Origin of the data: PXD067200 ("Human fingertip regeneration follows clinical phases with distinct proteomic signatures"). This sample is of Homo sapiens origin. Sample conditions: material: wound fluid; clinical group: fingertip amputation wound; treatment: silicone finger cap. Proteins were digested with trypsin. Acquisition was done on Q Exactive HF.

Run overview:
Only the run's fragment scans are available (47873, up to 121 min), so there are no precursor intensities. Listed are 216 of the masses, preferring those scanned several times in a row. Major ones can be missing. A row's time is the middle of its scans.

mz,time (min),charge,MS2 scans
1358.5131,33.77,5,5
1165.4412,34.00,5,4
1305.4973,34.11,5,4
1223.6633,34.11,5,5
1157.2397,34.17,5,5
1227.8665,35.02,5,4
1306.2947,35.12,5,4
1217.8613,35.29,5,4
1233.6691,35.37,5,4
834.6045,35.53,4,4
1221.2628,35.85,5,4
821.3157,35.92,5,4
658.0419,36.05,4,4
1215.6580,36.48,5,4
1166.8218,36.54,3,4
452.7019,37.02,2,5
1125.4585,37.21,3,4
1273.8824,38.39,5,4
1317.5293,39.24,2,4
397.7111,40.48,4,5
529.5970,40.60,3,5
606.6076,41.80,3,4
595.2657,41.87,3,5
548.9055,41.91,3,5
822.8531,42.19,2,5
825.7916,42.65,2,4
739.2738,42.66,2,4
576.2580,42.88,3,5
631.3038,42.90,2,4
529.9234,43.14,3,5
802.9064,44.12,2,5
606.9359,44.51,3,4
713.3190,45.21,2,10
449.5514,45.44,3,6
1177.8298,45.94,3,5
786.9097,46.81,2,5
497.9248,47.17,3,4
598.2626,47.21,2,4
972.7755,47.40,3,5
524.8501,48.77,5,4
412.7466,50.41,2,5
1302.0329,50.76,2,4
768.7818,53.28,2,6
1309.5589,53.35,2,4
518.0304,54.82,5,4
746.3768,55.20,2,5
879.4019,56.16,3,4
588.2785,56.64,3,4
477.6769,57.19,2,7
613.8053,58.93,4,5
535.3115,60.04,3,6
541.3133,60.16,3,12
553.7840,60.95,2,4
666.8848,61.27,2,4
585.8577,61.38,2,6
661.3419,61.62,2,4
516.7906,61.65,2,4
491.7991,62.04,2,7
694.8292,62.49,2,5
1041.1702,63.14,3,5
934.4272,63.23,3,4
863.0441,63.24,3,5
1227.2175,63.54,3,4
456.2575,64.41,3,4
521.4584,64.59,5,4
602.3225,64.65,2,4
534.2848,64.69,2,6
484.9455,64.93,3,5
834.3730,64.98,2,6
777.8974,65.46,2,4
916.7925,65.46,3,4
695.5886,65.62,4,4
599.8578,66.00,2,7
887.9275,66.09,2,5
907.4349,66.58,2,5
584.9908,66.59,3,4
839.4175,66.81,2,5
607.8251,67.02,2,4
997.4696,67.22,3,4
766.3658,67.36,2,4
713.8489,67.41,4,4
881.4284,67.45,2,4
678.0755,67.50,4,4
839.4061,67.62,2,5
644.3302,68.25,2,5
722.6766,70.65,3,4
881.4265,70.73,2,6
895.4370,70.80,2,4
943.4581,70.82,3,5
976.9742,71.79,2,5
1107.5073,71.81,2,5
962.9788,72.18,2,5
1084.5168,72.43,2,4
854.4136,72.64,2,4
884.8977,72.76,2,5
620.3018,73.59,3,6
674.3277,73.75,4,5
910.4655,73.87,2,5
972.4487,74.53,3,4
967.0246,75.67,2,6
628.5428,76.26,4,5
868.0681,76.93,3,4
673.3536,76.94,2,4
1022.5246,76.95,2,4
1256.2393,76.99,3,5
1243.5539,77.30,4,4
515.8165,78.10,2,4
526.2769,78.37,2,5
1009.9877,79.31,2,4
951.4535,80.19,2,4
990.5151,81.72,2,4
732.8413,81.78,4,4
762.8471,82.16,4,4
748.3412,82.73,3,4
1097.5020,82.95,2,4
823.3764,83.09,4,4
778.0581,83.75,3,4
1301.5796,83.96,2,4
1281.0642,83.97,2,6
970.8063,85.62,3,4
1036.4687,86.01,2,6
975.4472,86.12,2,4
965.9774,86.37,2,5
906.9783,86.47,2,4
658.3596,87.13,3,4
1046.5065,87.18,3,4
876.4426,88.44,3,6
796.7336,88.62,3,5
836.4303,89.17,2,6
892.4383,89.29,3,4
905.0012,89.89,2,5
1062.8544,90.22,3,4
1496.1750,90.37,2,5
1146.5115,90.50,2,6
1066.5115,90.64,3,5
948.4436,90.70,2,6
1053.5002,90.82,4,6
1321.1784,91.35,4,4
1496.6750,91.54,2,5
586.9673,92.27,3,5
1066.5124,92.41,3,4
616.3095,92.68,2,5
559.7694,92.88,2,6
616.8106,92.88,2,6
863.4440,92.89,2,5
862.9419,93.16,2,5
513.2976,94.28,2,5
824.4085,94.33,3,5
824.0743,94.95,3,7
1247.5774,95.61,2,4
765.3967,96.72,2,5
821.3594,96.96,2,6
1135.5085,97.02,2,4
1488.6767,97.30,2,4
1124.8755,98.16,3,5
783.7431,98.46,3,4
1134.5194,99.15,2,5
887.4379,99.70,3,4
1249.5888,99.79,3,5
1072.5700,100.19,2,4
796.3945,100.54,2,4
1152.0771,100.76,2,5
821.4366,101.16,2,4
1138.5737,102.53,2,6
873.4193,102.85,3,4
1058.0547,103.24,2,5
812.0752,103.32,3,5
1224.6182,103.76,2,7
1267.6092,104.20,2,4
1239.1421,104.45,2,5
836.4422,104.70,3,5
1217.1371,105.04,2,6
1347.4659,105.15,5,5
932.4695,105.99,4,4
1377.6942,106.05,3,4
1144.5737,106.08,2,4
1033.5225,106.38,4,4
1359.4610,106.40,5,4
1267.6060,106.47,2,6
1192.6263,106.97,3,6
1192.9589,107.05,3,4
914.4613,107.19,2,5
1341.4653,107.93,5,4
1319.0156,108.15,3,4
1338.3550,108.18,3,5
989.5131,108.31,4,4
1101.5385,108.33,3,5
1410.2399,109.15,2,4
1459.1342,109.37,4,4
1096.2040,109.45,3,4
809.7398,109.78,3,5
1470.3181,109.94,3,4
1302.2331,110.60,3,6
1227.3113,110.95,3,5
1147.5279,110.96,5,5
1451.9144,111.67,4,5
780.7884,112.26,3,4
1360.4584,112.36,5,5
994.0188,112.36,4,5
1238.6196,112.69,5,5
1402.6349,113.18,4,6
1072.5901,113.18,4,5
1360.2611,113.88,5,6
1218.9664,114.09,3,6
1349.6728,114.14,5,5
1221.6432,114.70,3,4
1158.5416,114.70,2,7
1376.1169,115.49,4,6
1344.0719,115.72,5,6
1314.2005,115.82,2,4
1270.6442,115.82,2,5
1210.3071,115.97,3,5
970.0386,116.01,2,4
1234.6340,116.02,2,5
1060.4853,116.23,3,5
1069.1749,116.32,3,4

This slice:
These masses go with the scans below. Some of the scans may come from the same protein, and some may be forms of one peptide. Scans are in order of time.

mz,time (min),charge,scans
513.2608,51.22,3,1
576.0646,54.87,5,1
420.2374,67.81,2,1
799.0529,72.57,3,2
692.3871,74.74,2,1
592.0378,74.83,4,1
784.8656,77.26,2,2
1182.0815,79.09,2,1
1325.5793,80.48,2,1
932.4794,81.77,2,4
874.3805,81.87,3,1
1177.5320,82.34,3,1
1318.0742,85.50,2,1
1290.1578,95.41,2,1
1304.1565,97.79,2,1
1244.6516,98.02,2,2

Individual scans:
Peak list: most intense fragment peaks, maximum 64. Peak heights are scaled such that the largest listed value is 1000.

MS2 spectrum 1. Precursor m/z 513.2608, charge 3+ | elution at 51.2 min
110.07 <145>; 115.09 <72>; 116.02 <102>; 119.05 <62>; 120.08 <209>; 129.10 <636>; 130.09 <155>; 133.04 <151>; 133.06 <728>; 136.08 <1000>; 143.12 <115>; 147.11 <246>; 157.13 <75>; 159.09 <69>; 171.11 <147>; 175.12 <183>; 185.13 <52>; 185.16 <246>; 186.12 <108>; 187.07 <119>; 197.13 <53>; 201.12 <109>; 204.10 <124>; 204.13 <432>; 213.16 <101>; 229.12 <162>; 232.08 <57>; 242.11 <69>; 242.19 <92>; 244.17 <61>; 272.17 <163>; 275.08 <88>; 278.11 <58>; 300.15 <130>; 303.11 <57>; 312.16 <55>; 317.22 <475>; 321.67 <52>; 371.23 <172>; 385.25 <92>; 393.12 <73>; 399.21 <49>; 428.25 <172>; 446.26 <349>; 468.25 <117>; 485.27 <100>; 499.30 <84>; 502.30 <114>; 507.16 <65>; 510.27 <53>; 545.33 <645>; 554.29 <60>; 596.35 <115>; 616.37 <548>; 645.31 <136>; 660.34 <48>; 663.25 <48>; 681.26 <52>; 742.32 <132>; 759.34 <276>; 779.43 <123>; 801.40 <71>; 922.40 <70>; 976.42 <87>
Matched peaks: 129.10 [y1-H2O], 130.09 [y1-NH3], 133.04 [immonium C(cam)], 136.08 [immonium Y], 143.12 [internal AV-CO], 147.11 [y1], 171.11 [internal AV], 186.12 [y2-H2O], 201.12 [internal VE-CO], 204.13 [y2], 229.12 [internal VE], 242.19 [b2], 275.08 [internal NC[+57.0215]], 278.11 [internal NY], 300.15 [internal AVE], 317.22 [y3], 371.23 [b3], 428.25 [y4-H2O], 446.26 [y4], 468.25 [b4-NH3], 485.27 [b4], 545.33 [y5], 616.37 [y6], 645.31 [b5], 742.32 [b6-NH3], 759.34 [b6], 779.43 [y7], 976.42 [b8-NH3]
Best candidate: KLENC[+57.0215]NYAVELGK
Match confidence: strong
Other contenders: KIENC[+57.0215]NYAVELGK - very weak
Leucine and isoleucine cannot be told apart here.

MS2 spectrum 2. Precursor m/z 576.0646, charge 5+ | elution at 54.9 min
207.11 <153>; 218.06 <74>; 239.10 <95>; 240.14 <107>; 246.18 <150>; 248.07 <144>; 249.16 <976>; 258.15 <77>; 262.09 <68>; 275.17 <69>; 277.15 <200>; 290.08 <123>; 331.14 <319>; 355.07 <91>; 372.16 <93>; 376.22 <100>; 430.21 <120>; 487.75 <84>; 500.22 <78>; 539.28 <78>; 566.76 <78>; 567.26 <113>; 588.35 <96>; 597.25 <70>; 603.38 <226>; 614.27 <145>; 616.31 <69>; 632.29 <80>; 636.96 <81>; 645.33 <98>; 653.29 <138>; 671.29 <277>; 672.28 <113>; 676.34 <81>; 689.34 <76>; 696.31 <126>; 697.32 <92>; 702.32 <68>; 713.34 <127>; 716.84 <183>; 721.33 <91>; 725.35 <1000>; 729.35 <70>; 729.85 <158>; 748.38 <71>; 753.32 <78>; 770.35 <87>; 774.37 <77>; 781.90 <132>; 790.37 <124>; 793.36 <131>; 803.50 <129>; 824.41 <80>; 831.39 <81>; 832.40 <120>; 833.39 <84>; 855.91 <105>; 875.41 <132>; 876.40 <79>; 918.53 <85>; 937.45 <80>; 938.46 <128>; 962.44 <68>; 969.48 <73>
Matched peaks: -
Best candidate: unassigned

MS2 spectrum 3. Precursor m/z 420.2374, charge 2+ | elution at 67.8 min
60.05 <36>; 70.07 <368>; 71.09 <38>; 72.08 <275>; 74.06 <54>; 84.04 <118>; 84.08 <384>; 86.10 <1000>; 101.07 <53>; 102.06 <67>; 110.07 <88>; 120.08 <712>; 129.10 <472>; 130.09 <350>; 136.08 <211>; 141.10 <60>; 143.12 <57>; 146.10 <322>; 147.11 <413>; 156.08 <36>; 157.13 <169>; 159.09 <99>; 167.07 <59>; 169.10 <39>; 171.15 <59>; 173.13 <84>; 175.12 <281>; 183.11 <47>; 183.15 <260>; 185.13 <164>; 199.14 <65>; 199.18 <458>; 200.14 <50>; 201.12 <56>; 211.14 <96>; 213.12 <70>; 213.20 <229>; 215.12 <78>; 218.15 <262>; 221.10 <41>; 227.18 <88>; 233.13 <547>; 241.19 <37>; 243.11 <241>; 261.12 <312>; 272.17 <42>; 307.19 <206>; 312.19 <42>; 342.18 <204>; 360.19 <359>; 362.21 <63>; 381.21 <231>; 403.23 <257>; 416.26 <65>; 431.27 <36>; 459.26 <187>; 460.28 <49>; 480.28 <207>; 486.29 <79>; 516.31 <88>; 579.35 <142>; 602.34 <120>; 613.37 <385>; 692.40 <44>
Matched peaks: 60.05 [immonium S], 72.08 [immonium V], 84.08 [immonium K-NH3], 120.08 [immonium F], 129.10 [y1-H2O], 130.09 [y1-NH3], 136.08 [immonium Y], 146.10 [a1], 147.11 [y1], 171.15 [internal VV-CO], 199.14 [internal VV], 200.14 [y2-H2O], 201.12 [y2-NH3], 218.15 [y2], 233.13 [a2], 243.11 [b2-H2O], 261.12 [b2], 342.18 [b3-H2O], 360.19 [b3], 362.21 [internal VVY], 381.21 [y3], 459.26 [b4], 480.28 [y4], 579.35 [y5]
Best candidate: [+26.0157]-FSVVYAK
Match confidence: moderate

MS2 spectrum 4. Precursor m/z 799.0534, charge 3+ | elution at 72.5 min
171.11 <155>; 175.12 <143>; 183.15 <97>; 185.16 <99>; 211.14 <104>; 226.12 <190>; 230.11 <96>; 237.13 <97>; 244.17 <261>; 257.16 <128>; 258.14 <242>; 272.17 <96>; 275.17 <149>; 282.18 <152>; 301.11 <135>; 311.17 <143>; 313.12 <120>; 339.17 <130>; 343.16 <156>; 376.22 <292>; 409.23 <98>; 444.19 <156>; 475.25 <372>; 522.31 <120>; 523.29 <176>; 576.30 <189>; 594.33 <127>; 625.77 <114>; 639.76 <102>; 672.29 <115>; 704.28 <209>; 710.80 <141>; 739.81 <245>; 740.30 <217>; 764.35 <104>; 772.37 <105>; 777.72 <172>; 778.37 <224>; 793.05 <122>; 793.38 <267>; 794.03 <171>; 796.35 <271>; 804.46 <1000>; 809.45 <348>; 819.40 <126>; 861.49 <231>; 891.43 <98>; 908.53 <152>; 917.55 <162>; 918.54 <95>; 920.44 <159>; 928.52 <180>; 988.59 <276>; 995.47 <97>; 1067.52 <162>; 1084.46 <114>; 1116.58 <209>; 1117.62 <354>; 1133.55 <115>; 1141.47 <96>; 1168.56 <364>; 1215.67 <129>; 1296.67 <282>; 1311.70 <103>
Matched peaks: 171.11 [b1], 257.16 [y2-H2O], 258.14 [y2-NH3], 275.17 [y2], 282.18 [internal ALP], 343.16 [b3], 376.22 [y3], 523.29 [y4], 594.33 [y5], 639.76 [b11++], 704.28 [b12++], 739.81 [b13++], 777.72 [prec-CH4SO+++], 793.05 [prec-H2O+++], 793.38 [prec-NH3+++], 796.35 [b14++], 804.46 [y7], 917.55 [y8], 988.59 [y9], 1084.46 [b9], 1117.62 [y10], 1141.47 [b10], 1311.70 [y12]
Best candidate: [+42.0106]-KGDTFSC[+57.0215]M[+15.9949]VGHEALPLAFTQK
Match confidence: strong

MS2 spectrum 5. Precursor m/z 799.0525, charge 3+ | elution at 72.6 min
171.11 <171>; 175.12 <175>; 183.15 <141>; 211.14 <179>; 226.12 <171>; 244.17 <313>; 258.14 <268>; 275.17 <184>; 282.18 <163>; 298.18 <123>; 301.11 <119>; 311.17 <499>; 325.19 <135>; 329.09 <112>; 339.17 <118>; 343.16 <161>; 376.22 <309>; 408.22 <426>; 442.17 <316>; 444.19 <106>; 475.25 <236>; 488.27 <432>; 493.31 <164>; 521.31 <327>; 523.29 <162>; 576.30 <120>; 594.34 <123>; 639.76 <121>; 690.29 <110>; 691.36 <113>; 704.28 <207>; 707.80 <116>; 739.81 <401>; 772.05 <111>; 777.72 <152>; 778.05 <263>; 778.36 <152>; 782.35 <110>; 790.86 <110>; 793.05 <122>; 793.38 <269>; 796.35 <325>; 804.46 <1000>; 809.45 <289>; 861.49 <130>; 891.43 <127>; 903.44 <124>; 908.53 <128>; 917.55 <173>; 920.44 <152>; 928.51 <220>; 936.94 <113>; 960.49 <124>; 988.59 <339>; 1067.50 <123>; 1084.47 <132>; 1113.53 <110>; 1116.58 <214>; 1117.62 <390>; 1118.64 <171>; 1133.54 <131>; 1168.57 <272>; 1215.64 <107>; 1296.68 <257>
The same precursor as scan 4 and at about the same time. Shared peaks include that scan's y2, y3, y4, y5, y7, y8, y9 and y10.
Matched peaks: 171.11 [b1], 258.14 [y2-NH3], 275.17 [y2], 282.18 [internal ALP], 343.16 [b3], 376.22 [y3], 523.29 [y4], 594.34 [y5], 639.76 [b11++], 704.28 [b12++], 739.81 [b13++], 777.72 [prec-CH4SO+++], 778.05 [prec-CH4SO+++ M+1], 793.05 [prec-H2O+++], 793.38 [prec-NH3+++], 796.35 [b14++], 804.46 [y7], 917.55 [y8], 936.94 [b17++], 988.59 [y9], 1117.62 [y10]
Best candidate: [+42.0106]-KGDTFSC[+57.0215]M[+15.9949]VGHEALPLAFTQK
Match confidence: strong

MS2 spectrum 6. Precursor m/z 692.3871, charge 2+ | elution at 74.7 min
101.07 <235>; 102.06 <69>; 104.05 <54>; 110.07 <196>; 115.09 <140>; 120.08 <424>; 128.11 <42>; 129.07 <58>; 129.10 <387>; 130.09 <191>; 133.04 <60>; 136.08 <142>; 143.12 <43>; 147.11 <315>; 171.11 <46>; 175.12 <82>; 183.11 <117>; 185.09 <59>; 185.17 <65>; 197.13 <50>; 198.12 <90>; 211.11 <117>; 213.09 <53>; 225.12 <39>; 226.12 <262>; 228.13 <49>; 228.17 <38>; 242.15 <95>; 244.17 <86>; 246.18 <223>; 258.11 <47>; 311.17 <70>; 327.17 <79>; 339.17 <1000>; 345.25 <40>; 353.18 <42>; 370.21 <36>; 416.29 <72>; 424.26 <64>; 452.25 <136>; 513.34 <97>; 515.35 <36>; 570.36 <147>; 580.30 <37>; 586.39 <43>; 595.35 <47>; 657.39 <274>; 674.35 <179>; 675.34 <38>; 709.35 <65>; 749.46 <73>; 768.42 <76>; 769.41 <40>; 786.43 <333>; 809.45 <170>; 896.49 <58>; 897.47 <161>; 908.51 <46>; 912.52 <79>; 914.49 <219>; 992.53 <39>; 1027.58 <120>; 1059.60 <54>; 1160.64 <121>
Matched peaks: 101.07 [a1], 120.08 [immonium F], 136.08 [immonium Y], 175.12 [y1], 198.12 [a2], 226.12 [b2], 586.39 [y4], 749.46 [y5], 912.52 [y6], 1059.60 [y7]
Best candidate: QPVFYYRRVR
Match confidence: very strong

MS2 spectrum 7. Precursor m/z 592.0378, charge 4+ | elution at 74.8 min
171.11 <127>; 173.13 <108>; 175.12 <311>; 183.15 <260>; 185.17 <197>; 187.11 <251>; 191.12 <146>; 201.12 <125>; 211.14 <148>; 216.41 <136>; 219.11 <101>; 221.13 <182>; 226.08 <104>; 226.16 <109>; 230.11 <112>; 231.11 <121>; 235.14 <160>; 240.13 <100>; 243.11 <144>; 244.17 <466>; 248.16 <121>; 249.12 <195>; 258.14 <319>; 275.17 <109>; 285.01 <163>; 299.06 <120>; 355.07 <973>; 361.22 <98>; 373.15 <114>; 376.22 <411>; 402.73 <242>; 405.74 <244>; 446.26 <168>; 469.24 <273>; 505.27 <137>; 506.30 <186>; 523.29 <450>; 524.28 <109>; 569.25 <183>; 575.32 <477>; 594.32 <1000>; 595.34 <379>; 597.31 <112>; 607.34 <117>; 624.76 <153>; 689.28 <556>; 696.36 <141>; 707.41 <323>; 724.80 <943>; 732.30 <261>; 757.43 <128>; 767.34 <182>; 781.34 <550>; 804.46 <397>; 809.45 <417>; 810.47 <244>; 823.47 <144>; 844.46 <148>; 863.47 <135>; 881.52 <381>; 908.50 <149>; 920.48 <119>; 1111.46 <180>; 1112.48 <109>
Matched peaks: 258.14 [y2-NH3], 275.17 [y2], 376.22 [y3], 402.73 [y7++], 505.27 [y4-H2O], 523.29 [y4], 594.32 [y5], 624.76 [b11++], 689.28 [b12++], 707.41 [y6], 724.80 [b13++], 781.34 [b14++], 804.46 [y7], 1111.46 [b10]
Best candidate: KGDTFS[+27.9949]C[+57.0215]MVGHEALPLAFTQK
Match confidence: weak
Other contenders: KGDT[+27.9949]FSC[+57.0215]MVGHEALPLAFTQK - very weak
Too few site-determining ions to place the modification firmly.

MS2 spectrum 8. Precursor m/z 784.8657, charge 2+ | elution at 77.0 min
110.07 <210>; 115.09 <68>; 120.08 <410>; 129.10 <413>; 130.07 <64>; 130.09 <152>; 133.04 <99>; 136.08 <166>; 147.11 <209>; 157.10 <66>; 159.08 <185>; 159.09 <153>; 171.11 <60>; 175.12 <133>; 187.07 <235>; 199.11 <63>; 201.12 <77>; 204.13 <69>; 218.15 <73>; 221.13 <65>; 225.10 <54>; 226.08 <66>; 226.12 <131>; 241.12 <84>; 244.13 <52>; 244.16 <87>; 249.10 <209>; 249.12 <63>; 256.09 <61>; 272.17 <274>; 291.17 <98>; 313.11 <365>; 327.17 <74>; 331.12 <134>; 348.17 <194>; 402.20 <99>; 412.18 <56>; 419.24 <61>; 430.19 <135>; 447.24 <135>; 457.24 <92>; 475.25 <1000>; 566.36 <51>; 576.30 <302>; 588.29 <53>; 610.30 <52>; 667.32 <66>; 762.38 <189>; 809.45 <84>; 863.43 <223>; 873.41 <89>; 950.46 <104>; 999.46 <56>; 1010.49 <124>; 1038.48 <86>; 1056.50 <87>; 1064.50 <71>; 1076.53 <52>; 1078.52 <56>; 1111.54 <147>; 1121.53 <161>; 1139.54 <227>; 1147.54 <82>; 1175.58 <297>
Matched peaks: 120.08 [immonium F], 129.10 [y1-H2O], 130.09 [y1-NH3], 147.11 [y1], 157.10 [internal GV], 159.08 [a2], 159.09 [immonium W], 171.11 [internal TP-CO], 187.07 [b2], 199.11 [internal TP], 204.13 [y2], 221.13 [internal FT-CO], 226.12 [internal SGV-H2O], 244.13 [internal SGV], 249.12 [internal FT], 256.09 [b3-H2O], 291.17 [y3], 313.11 [b4-H2O], 331.12 [b4], 402.20 [a5], 412.18 [b5-H2O], 430.19 [b5], 457.24 [y5-H2O], 475.25 [y5], 576.30 [y6], 762.38 [y7], 863.43 [y8], 1010.49 [y9], 1121.53 [y10-H2O], 1139.54 [y10]
Best candidate: DASGVT[+27.9949]FTWTPSSGK
Match confidence: strong

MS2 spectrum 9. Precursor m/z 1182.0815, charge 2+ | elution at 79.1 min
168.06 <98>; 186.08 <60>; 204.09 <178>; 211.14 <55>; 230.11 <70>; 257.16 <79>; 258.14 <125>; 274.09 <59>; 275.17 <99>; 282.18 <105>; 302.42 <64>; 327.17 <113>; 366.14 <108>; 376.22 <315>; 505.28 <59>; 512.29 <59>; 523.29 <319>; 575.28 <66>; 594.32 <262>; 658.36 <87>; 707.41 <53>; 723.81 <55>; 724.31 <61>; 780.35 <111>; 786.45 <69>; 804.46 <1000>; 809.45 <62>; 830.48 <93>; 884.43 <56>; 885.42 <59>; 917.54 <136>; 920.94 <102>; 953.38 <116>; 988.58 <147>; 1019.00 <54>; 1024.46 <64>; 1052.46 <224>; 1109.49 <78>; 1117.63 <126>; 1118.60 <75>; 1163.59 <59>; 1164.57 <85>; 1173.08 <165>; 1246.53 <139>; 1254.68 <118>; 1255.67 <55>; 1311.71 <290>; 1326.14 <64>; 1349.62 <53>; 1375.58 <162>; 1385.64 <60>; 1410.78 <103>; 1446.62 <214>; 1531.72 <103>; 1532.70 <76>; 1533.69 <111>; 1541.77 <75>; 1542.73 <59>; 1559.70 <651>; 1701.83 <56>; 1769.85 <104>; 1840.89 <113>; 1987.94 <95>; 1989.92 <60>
Relative to scan 5, the neutral mass is about 31.99 Da lighter. Shared peaks include that scan's y2, y3, y4, y5, y7, y8, y9 and y10. Moved by the same mass, divided by the ion's charge: that scan's b13++ to 723.81, b14++ to 780.35, b17++ to 920.94.
Matched peaks: 211.14 [internal LP], 230.11 [internal TQ], 257.16 [y2-H2O], 258.14 [y2-NH3], 275.17 [y2], 282.18 [internal ALP], 327.17 [b3], 376.22 [y3], 505.28 [y4-H2O], 523.29 [y4], 575.28 [b5], 594.32 [y5], 658.36 [internal PLAFTQ], 707.41 [y6], 723.81 [b13++], 724.31 [b13++ M+1], 780.35 [b14++], 786.45 [y7-H2O], 804.46 [y7], 885.42 [b16++], 917.54 [y8], 920.94 [b17++], 953.38 [b8], 988.58 [y9], 1019.00 [y18++], 1024.46 [a9], 1052.46 [b9], 1109.49 [b10], 1117.63 [y10], 1173.08 [prec-H2O++], 1246.53 [b11], 1254.68 [y11], 1311.71 [y12], 1375.58 [b12], 1410.78 [y13], 1446.62 [b13], 1559.70 [b14], 1701.83 [y15], 1769.85 [b16], 1840.89 [b17], 1987.94 [b18]
Best candidate: [+26.0157]-KGDTFSC[+57.0215]MVGHEALPLAFTQK
Match confidence: moderate

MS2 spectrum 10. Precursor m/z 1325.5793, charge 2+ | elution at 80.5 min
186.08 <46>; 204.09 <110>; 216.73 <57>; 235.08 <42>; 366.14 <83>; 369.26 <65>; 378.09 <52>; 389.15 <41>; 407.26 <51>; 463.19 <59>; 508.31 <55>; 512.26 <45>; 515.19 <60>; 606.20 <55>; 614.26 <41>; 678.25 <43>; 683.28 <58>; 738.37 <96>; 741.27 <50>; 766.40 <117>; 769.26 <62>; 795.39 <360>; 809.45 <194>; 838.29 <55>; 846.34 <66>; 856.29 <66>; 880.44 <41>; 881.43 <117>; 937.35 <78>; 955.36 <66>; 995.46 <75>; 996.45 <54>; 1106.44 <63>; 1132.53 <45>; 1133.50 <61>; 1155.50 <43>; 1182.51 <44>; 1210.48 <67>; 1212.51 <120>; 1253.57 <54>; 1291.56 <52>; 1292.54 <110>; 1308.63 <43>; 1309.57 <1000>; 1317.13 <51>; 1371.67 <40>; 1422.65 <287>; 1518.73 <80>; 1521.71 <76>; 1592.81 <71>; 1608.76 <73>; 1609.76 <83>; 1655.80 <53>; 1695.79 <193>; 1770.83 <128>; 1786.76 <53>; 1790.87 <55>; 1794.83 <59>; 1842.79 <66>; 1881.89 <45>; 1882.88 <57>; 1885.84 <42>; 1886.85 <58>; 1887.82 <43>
Matched peaks: 378.09 [internal C[+57.0215]GC[+57.0215]], 389.15 [b3], 512.26 [y4], 515.19 [internal PGC[+57.0215]AE], 606.20 [b5], 741.27 [a6], 769.26 [b6], 795.39 [y6], 838.29 [b7-H2O], 856.29 [b7], 937.35 [b8-H2O], 955.36 [b8], 995.46 [y8], 1155.50 [y9], 1210.48 [b11-H2O], 1212.51 [y10], 1291.56 [y11-H2O], 1292.54 [y11-NH3], 1309.57 [y11], 1422.65 [y12], 1521.71 [y13], 1608.76 [y14], 1609.76 [y14 M+1], 1695.79 [y15], 1794.83 [y16], 1881.89 [y17], 1882.88 [y17 M+1]
Best candidate: DLC[+57.0215]GC[+57.0215]YSVSSVLPGC[+57.0215]AEPWNH[+57.0215]GK
Match confidence: moderate

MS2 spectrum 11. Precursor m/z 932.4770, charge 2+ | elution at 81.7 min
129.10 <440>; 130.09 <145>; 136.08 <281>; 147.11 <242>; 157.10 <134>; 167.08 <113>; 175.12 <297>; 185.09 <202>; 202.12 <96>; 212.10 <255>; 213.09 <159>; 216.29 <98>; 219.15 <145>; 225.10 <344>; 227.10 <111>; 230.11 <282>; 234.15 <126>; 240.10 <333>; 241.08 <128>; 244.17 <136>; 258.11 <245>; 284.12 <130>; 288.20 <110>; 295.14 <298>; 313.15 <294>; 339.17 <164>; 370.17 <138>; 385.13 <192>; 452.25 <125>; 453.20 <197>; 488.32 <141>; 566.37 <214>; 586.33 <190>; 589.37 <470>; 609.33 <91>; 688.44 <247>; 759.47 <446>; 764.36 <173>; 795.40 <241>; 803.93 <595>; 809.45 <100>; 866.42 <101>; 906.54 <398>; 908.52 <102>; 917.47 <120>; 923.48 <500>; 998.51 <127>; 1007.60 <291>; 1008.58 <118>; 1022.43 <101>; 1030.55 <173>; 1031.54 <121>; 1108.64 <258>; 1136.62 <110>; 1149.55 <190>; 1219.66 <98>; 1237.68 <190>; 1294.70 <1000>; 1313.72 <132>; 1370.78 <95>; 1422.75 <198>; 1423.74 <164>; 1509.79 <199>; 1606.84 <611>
Matched peaks: 157.10 [internal PS-CO], 167.08 [internal PS-H2O], 175.12 [y1], 185.09 [internal PS], 227.10 [internal EP], 230.11 [a2], 240.10 [b2-H2O], 241.08 [b2-NH3], 258.11 [b2], 288.20 [y2], 295.14 [internal PSQ-H2O], 313.15 [internal PSQ], 370.17 [internal PSQG], 488.32 [y4], 589.37 [y5], 688.44 [y6], 759.47 [y7], 803.93 [y15++], 906.54 [y8], 923.48 [prec-H2O++], 1108.64 [y10], 1219.66 [y11-H2O], 1237.68 [y11], 1294.70 [y12], 1422.75 [y13], 1509.79 [y14], 1606.84 [y15]
Best candidate: QEPSQGT[+27.9949]TTFAVTSILR
Match confidence: moderate
Other contenders: QEPSQGTT[+27.9949]TFAVTSILR - very weak
Too few site-determining ions to place the modification firmly.

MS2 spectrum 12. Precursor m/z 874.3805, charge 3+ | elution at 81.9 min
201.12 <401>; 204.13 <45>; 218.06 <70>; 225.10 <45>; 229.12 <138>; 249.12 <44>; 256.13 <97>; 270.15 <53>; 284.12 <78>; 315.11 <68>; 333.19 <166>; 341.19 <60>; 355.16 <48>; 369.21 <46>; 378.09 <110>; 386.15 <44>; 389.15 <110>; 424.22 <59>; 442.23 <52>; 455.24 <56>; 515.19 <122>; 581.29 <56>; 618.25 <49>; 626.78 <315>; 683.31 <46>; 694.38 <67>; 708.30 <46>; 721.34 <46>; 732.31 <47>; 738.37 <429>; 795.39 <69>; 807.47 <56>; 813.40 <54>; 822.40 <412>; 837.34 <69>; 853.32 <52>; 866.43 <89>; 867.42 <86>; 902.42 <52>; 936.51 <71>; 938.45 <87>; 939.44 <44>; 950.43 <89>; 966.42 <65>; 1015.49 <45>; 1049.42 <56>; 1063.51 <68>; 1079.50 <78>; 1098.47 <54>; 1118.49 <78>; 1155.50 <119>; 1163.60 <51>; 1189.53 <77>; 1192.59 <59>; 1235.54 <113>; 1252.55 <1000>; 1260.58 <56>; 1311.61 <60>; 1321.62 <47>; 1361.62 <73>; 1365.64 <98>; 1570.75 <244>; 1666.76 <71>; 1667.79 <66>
Matched peaks: 201.12 [a2], 204.13 [y2], 218.06 [internal C[+57.0215]G], 229.12 [b2], 315.11 [internal PGC[+57.0215]], 341.19 [y3], 378.09 [internal C[+57.0215]GC[+57.0215]], 386.15 [internal PGC[+57.0215]A], 389.15 [b3], 455.24 [y4], 515.19 [internal PGC[+57.0215]AE], 626.78 [y11++], 721.34 [y6-NH3], 738.37 [y6], 867.42 [y7], 938.45 [y8], 1098.47 [y9], 1155.50 [y10], 1235.54 [y11-NH3], 1252.55 [y11], 1365.64 [y12], 1666.76 [y15]
Best candidate: DLC[+57.0215]GC[+57.0215]YSVSS[+27.9949]VLPGC[+57.0215]AEPWNHGK
Match confidence: weak
Other contenders: DLC[+57.0215]GC[+57.0215]YSVS[+27.9949]SVLPGC[+57.0215]AEPWNHGK - weak; DLC[+57.0215]GC[+57.0215]YS[+27.9949]VSSVLPGC[+57.0215]AEPWNHGK - very weak
Too few site-determining ions to place the modification firmly.

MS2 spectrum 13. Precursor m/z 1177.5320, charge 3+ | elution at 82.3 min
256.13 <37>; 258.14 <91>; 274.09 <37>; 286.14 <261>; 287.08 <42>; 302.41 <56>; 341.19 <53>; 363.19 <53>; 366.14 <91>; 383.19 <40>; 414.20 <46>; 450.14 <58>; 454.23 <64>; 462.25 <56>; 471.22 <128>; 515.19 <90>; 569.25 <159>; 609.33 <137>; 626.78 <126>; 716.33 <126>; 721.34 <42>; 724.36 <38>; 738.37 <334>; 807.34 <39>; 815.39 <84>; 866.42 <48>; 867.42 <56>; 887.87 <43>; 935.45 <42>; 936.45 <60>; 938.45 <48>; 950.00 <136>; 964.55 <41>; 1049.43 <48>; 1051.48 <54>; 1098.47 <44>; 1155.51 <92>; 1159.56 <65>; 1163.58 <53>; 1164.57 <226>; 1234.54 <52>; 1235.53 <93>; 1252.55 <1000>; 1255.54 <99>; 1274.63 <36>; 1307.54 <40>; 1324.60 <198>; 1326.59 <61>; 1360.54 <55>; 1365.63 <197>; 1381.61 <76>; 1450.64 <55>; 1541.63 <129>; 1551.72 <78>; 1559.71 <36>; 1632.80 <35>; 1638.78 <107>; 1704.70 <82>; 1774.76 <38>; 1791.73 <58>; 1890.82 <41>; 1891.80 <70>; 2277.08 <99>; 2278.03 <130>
Matched peaks: 258.14 [b3], 341.19 [y3], 515.19 [internal PGC[+57.0215]AE], 569.25 [y10-H2O++], 626.78 [y11++], 721.34 [y6-NH3], 724.36 [internal P[+15.9949]PERDL], 738.37 [y6], 867.42 [y7], 938.45 [b9], 1098.47 [y9], 1155.51 [y10], 1234.54 [y11-H2O], 1235.53 [y11-NH3], 1252.55 [y11], 1326.59 [b12], 1365.63 [y12], 1551.72 [y14], 1638.78 [y15]
Best candidate: SAVQGP[+15.9949]PERDLC[+57.0215]GC[+57.0215]YSVSSVLPGC[+57.0215]AEPWNHGK
Match confidence: very weak
Other contenders: SAVQGPP[+15.9949]ERDLC[+57.0215]GC[+57.0215]YSVSSVLPGC[+57.0215]AEPWNHGK - very weak
Too few site-determining ions to place the modification firmly.

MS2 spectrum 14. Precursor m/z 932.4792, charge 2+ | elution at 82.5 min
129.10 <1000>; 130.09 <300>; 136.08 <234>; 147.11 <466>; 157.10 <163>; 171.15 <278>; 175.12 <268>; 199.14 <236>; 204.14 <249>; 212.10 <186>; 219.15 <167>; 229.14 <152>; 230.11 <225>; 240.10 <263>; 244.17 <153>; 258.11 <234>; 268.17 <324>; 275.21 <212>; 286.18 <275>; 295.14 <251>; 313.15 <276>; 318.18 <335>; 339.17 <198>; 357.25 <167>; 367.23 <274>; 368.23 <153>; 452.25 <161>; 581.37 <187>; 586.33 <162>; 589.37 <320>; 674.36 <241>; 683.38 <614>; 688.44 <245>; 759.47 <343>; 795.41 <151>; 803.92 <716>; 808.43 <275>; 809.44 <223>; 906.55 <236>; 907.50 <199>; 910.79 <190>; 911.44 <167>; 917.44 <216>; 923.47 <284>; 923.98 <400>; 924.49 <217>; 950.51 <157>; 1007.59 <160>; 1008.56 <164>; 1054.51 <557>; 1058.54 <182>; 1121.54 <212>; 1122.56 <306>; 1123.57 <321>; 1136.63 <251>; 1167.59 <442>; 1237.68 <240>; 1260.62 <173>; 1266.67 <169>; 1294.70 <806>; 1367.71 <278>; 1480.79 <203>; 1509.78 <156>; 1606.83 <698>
Matched peaks: 175.12 [y1], 230.11 [a2], 240.10 [b2-H2O], 258.11 [b2], 295.14 [internal PSQ-H2O], 313.15 [internal PSQ], 589.37 [y5], 688.44 [y6], 759.47 [y7], 795.41 [y15-NH3++], 803.92 [y15++], 906.55 [y8], 923.47 [prec-H2O++], 923.98 [prec-NH3++], 1007.59 [y9], 1136.63 [y10], 1237.68 [y11], 1294.70 [y12], 1509.78 [y14], 1606.83 [y15]
Best candidate: QEPSQGTT[+27.9949]TFAVTSILR
Match confidence: strong

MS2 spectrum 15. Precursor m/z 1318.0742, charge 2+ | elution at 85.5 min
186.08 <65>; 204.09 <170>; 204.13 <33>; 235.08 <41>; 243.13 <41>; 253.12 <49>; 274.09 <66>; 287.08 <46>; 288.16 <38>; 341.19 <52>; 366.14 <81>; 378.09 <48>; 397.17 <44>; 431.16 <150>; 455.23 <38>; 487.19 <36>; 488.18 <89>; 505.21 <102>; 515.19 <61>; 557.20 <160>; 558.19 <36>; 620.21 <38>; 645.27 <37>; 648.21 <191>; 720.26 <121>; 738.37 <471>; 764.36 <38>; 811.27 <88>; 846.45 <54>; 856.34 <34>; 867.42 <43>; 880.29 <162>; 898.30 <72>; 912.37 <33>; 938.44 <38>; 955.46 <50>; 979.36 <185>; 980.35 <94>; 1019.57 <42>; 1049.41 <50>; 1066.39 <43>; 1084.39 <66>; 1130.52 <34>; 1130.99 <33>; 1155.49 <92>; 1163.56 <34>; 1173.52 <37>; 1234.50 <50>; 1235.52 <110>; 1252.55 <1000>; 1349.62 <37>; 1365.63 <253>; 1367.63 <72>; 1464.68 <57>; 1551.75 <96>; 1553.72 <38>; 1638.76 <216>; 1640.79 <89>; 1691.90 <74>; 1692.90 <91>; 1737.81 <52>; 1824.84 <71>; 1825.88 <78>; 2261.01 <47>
Matched peaks: 204.13 [y2], 243.13 [a2], 253.12 [b2-H2O], 341.19 [y3], 378.09 [internal C[+57.0215]GC[+57.0215]], 431.16 [b3], 455.23 [y4], 488.18 [b4], 515.19 [internal PGC[+57.0215]AE], 620.21 [a5], 648.21 [b5], 738.37 [y6], 811.27 [b6], 867.42 [y7], 880.29 [b7-H2O], 898.30 [b7], 938.44 [y8], 979.36 [b8-H2O], 1066.39 [b9-H2O], 1084.39 [b9], 1155.49 [y10], 1235.52 [y11-NH3], 1252.55 [y11], 1365.63 [y12], 1464.68 [y13], 1551.75 [y14], 1638.76 [y15], 1737.81 [y16], 1824.84 [y17]
Best candidate: [+42.0106]-DLC[+57.0215]GC[+57.0215]YSVSSVLPGC[+57.0215]AEPWNHGK
Match confidence: strong

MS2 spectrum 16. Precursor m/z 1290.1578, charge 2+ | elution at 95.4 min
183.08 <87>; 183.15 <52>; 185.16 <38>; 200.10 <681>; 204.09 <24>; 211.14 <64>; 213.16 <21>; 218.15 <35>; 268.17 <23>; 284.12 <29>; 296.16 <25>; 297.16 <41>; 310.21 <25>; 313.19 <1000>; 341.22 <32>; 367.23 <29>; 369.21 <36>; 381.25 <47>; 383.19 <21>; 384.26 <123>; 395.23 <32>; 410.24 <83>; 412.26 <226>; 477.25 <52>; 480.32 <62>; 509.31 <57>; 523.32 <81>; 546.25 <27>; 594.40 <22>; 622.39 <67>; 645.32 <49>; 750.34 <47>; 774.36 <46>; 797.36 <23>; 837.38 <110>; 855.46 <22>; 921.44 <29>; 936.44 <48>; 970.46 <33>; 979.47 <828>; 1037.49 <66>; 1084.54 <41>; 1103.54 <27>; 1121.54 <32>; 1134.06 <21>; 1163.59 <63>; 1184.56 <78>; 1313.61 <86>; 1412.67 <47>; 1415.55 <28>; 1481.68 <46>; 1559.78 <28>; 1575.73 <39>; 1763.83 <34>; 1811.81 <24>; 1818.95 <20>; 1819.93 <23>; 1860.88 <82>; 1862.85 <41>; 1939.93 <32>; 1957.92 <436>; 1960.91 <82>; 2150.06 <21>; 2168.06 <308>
Matched peaks: 183.08 [b2-NH3], 183.15 [internal PL-CO], 185.16 [internal LV-CO], 200.10 [b2], 211.14 [internal PL], 213.16 [internal LV], 218.15 [y2], 296.16 [b3-NH3], 310.21 [internal LVP], 313.19 [b3], 341.22 [internal QLV], 383.19 [internal PPST], 384.26 [a4], 395.23 [b4-NH3], 412.26 [b4], 477.25 [y4], 509.31 [b5], 546.25 [internal PPSTY], 594.40 [a6], 622.39 [b6], 645.32 [internal PPSTYV], 750.34 [y7], 837.38 [y8], 936.44 [y9], 970.46 [y18-H2O++], 979.47 [y18++], 1037.49 [y10], 1084.54 [y20++], 1134.06 [y21++], 1184.56 [y11], 1313.61 [y12], 1412.67 [y13], 1575.73 [y14], 1763.83 [y16], 1860.88 [y17], 1957.92 [y18], 2150.06 [y20-H2O], 2168.06 [y20]
Best candidate: AQLVPLPPSTYVEFTVSGTDC[+57.0215]VAK
Match confidence: very strong

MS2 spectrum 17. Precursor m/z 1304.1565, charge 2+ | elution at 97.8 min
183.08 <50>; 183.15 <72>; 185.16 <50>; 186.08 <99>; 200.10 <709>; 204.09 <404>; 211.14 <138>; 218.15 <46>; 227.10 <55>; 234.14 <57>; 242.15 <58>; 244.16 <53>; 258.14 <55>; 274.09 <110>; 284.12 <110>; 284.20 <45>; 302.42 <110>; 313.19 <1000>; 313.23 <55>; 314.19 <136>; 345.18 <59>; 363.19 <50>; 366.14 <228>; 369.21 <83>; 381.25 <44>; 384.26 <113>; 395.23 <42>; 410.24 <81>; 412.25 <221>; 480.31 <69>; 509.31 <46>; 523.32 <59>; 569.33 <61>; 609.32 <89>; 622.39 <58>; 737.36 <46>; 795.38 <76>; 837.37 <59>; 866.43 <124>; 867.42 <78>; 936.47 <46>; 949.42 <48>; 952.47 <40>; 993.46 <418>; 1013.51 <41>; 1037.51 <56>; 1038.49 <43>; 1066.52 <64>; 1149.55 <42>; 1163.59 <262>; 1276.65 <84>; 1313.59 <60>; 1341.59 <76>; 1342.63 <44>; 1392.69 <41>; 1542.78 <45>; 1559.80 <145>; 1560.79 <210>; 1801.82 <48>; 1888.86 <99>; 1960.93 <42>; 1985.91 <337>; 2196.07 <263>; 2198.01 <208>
Matched peaks: 183.08 [b2-NH3], 183.15 [internal PL-CO], 200.10 [b2], 211.14 [internal PL], 218.15 [y2], 242.15 [internal QL], 313.19 [b3], 345.18 [internal TVSG], 384.26 [a4], 395.23 [b4-NH3], 412.25 [b4], 509.31 [b5], 622.39 [b6], 837.37 [y8], 993.46 [y18++], 1313.59 [y12], 1888.86 [y17], 1985.91 [y18]
Best candidate: AQLVPLPPS[+27.9949]TYVEFTVSGTDC[+57.0215]VAK
Match confidence: very weak
Other contenders: AQLVPLPPST[+27.9949]YVEFTVSGTDC[+57.0215]VAK - very weak
Too few site-determining ions to place the modification firmly.

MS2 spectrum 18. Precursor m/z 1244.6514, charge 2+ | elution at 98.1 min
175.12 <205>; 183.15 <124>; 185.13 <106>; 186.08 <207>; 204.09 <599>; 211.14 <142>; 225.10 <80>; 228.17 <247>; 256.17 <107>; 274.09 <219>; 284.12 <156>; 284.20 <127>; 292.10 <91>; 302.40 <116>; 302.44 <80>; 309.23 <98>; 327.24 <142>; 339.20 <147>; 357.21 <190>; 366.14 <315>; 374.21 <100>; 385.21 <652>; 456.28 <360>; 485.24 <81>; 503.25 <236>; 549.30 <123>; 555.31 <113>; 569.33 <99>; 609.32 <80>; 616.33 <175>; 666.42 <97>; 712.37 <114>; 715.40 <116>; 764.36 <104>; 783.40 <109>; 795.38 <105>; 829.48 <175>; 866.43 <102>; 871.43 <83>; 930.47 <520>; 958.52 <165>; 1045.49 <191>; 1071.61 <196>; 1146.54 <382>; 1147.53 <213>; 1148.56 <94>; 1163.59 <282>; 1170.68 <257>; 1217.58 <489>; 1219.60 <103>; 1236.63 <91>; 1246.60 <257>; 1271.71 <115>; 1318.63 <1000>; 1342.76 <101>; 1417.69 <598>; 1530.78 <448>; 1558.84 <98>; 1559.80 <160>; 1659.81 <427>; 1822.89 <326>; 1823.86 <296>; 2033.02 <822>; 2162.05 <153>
Matched peaks: 175.12 [y1], 211.14 [b2-NH3], 228.17 [b2], 309.23 [b3-H2O], 327.24 [b3], 339.20 [internal KVE-H2O], 357.21 [internal KVE], 374.21 [internal PLY], 456.28 [b4], 503.25 [internal EPLY], 549.30 [y5], 616.33 [internal PLYEL], 666.42 [b6], 712.37 [y6], 715.40 [internal PLYELV], 783.40 [y7], 829.48 [b7], 930.47 [y8], 958.52 [b8], 1045.49 [y9], 1071.61 [b9], 1146.54 [y10], 1170.68 [b10], 1217.58 [y11], 1271.71 [b11], 1318.63 [y12], 1342.76 [b12], 1417.69 [y13], 1530.78 [y14], 1558.84 [b14], 1659.81 [y15], 1822.89 [y16], 2033.02 [y18], 2162.05 [y19]
Best candidate: VKVEPLYELVTATDFAYSSTVR
Match confidence: very strong

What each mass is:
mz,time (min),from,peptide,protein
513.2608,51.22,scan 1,KLENC[+57.0215]NYAVELGK,LCP1 (or a close relative)
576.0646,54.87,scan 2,unknown,-
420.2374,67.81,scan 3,[+26.0157]-FSVVYAK (uncertain),"AHSG, if the peptide is right"
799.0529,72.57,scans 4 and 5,[+42.0106]-KGDTFSC[+57.0215]M[+15.9949]VGHEALPLAFTQK,IGHA1
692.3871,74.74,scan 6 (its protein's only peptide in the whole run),QPVFYYRRVR,DNAJC1 (rests on one peptide)
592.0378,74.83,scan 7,KGDTFS[+27.9949]C[+57.0215]MVGHEALPLAFTQK (only a guess),"IGHA1, if the peptide is right"
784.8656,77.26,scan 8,DASGVT[+27.9949]FTWTPSSGK,IGHA1
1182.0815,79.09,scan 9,[+26.0157]-KGDTFSC[+57.0215]MVGHEALPLAFTQK (uncertain),"IGHA1, if the peptide is right"
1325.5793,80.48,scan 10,DLC[+57.0215]GC[+57.0215]YSVSSVLPGC[+57.0215]AEPWNH[+57.0215]GK (uncertain),"IGHA1, if the peptide is right"
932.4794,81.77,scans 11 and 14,QEPSQGTT[+27.9949]TFAVTSILR,IGHA1
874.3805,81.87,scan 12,DLC[+57.0215]GC[+57.0215]YSVSS[+27.9949]VLPGC[+57.0215]AEPWNHGK (site uncertain),IGHA1
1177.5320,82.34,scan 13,SAVQGP[+15.9949]PERDLC[+57.0215]GC[+57.0215]YSVSSVLPGC[+57.0215]AEPWNHGK (only a guess),"IGHA1, if the peptide is right"
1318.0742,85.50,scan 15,[+42.0106]-DLC[+57.0215]GC[+57.0215]YSVSSVLPGC[+57.0215]AEPWNHGK,IGHA1
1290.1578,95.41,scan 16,AQLVPLPPSTYVEFTVSGTDC[+57.0215]VAK,AHSG
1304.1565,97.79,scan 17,AQLVPLPPS[+27.9949]TYVEFTVSGTDC[+57.0215]VAK (only a guess),"AHSG, if the peptide is right"
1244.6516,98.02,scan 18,VKVEPLYELVTATDFAYSSTVR,C8B

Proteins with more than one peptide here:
- Scans 4, 5, 8, 11, 12, 14 and 15: 4 peptides of Immunoglobulin heavy constant alpha 1 (IGHA1, P01876). These scans cover residues 154-168, 178-200, 283-299 and 307-327 of its 398 residues. Scans 7, 9, 10 and 13 may belong here too.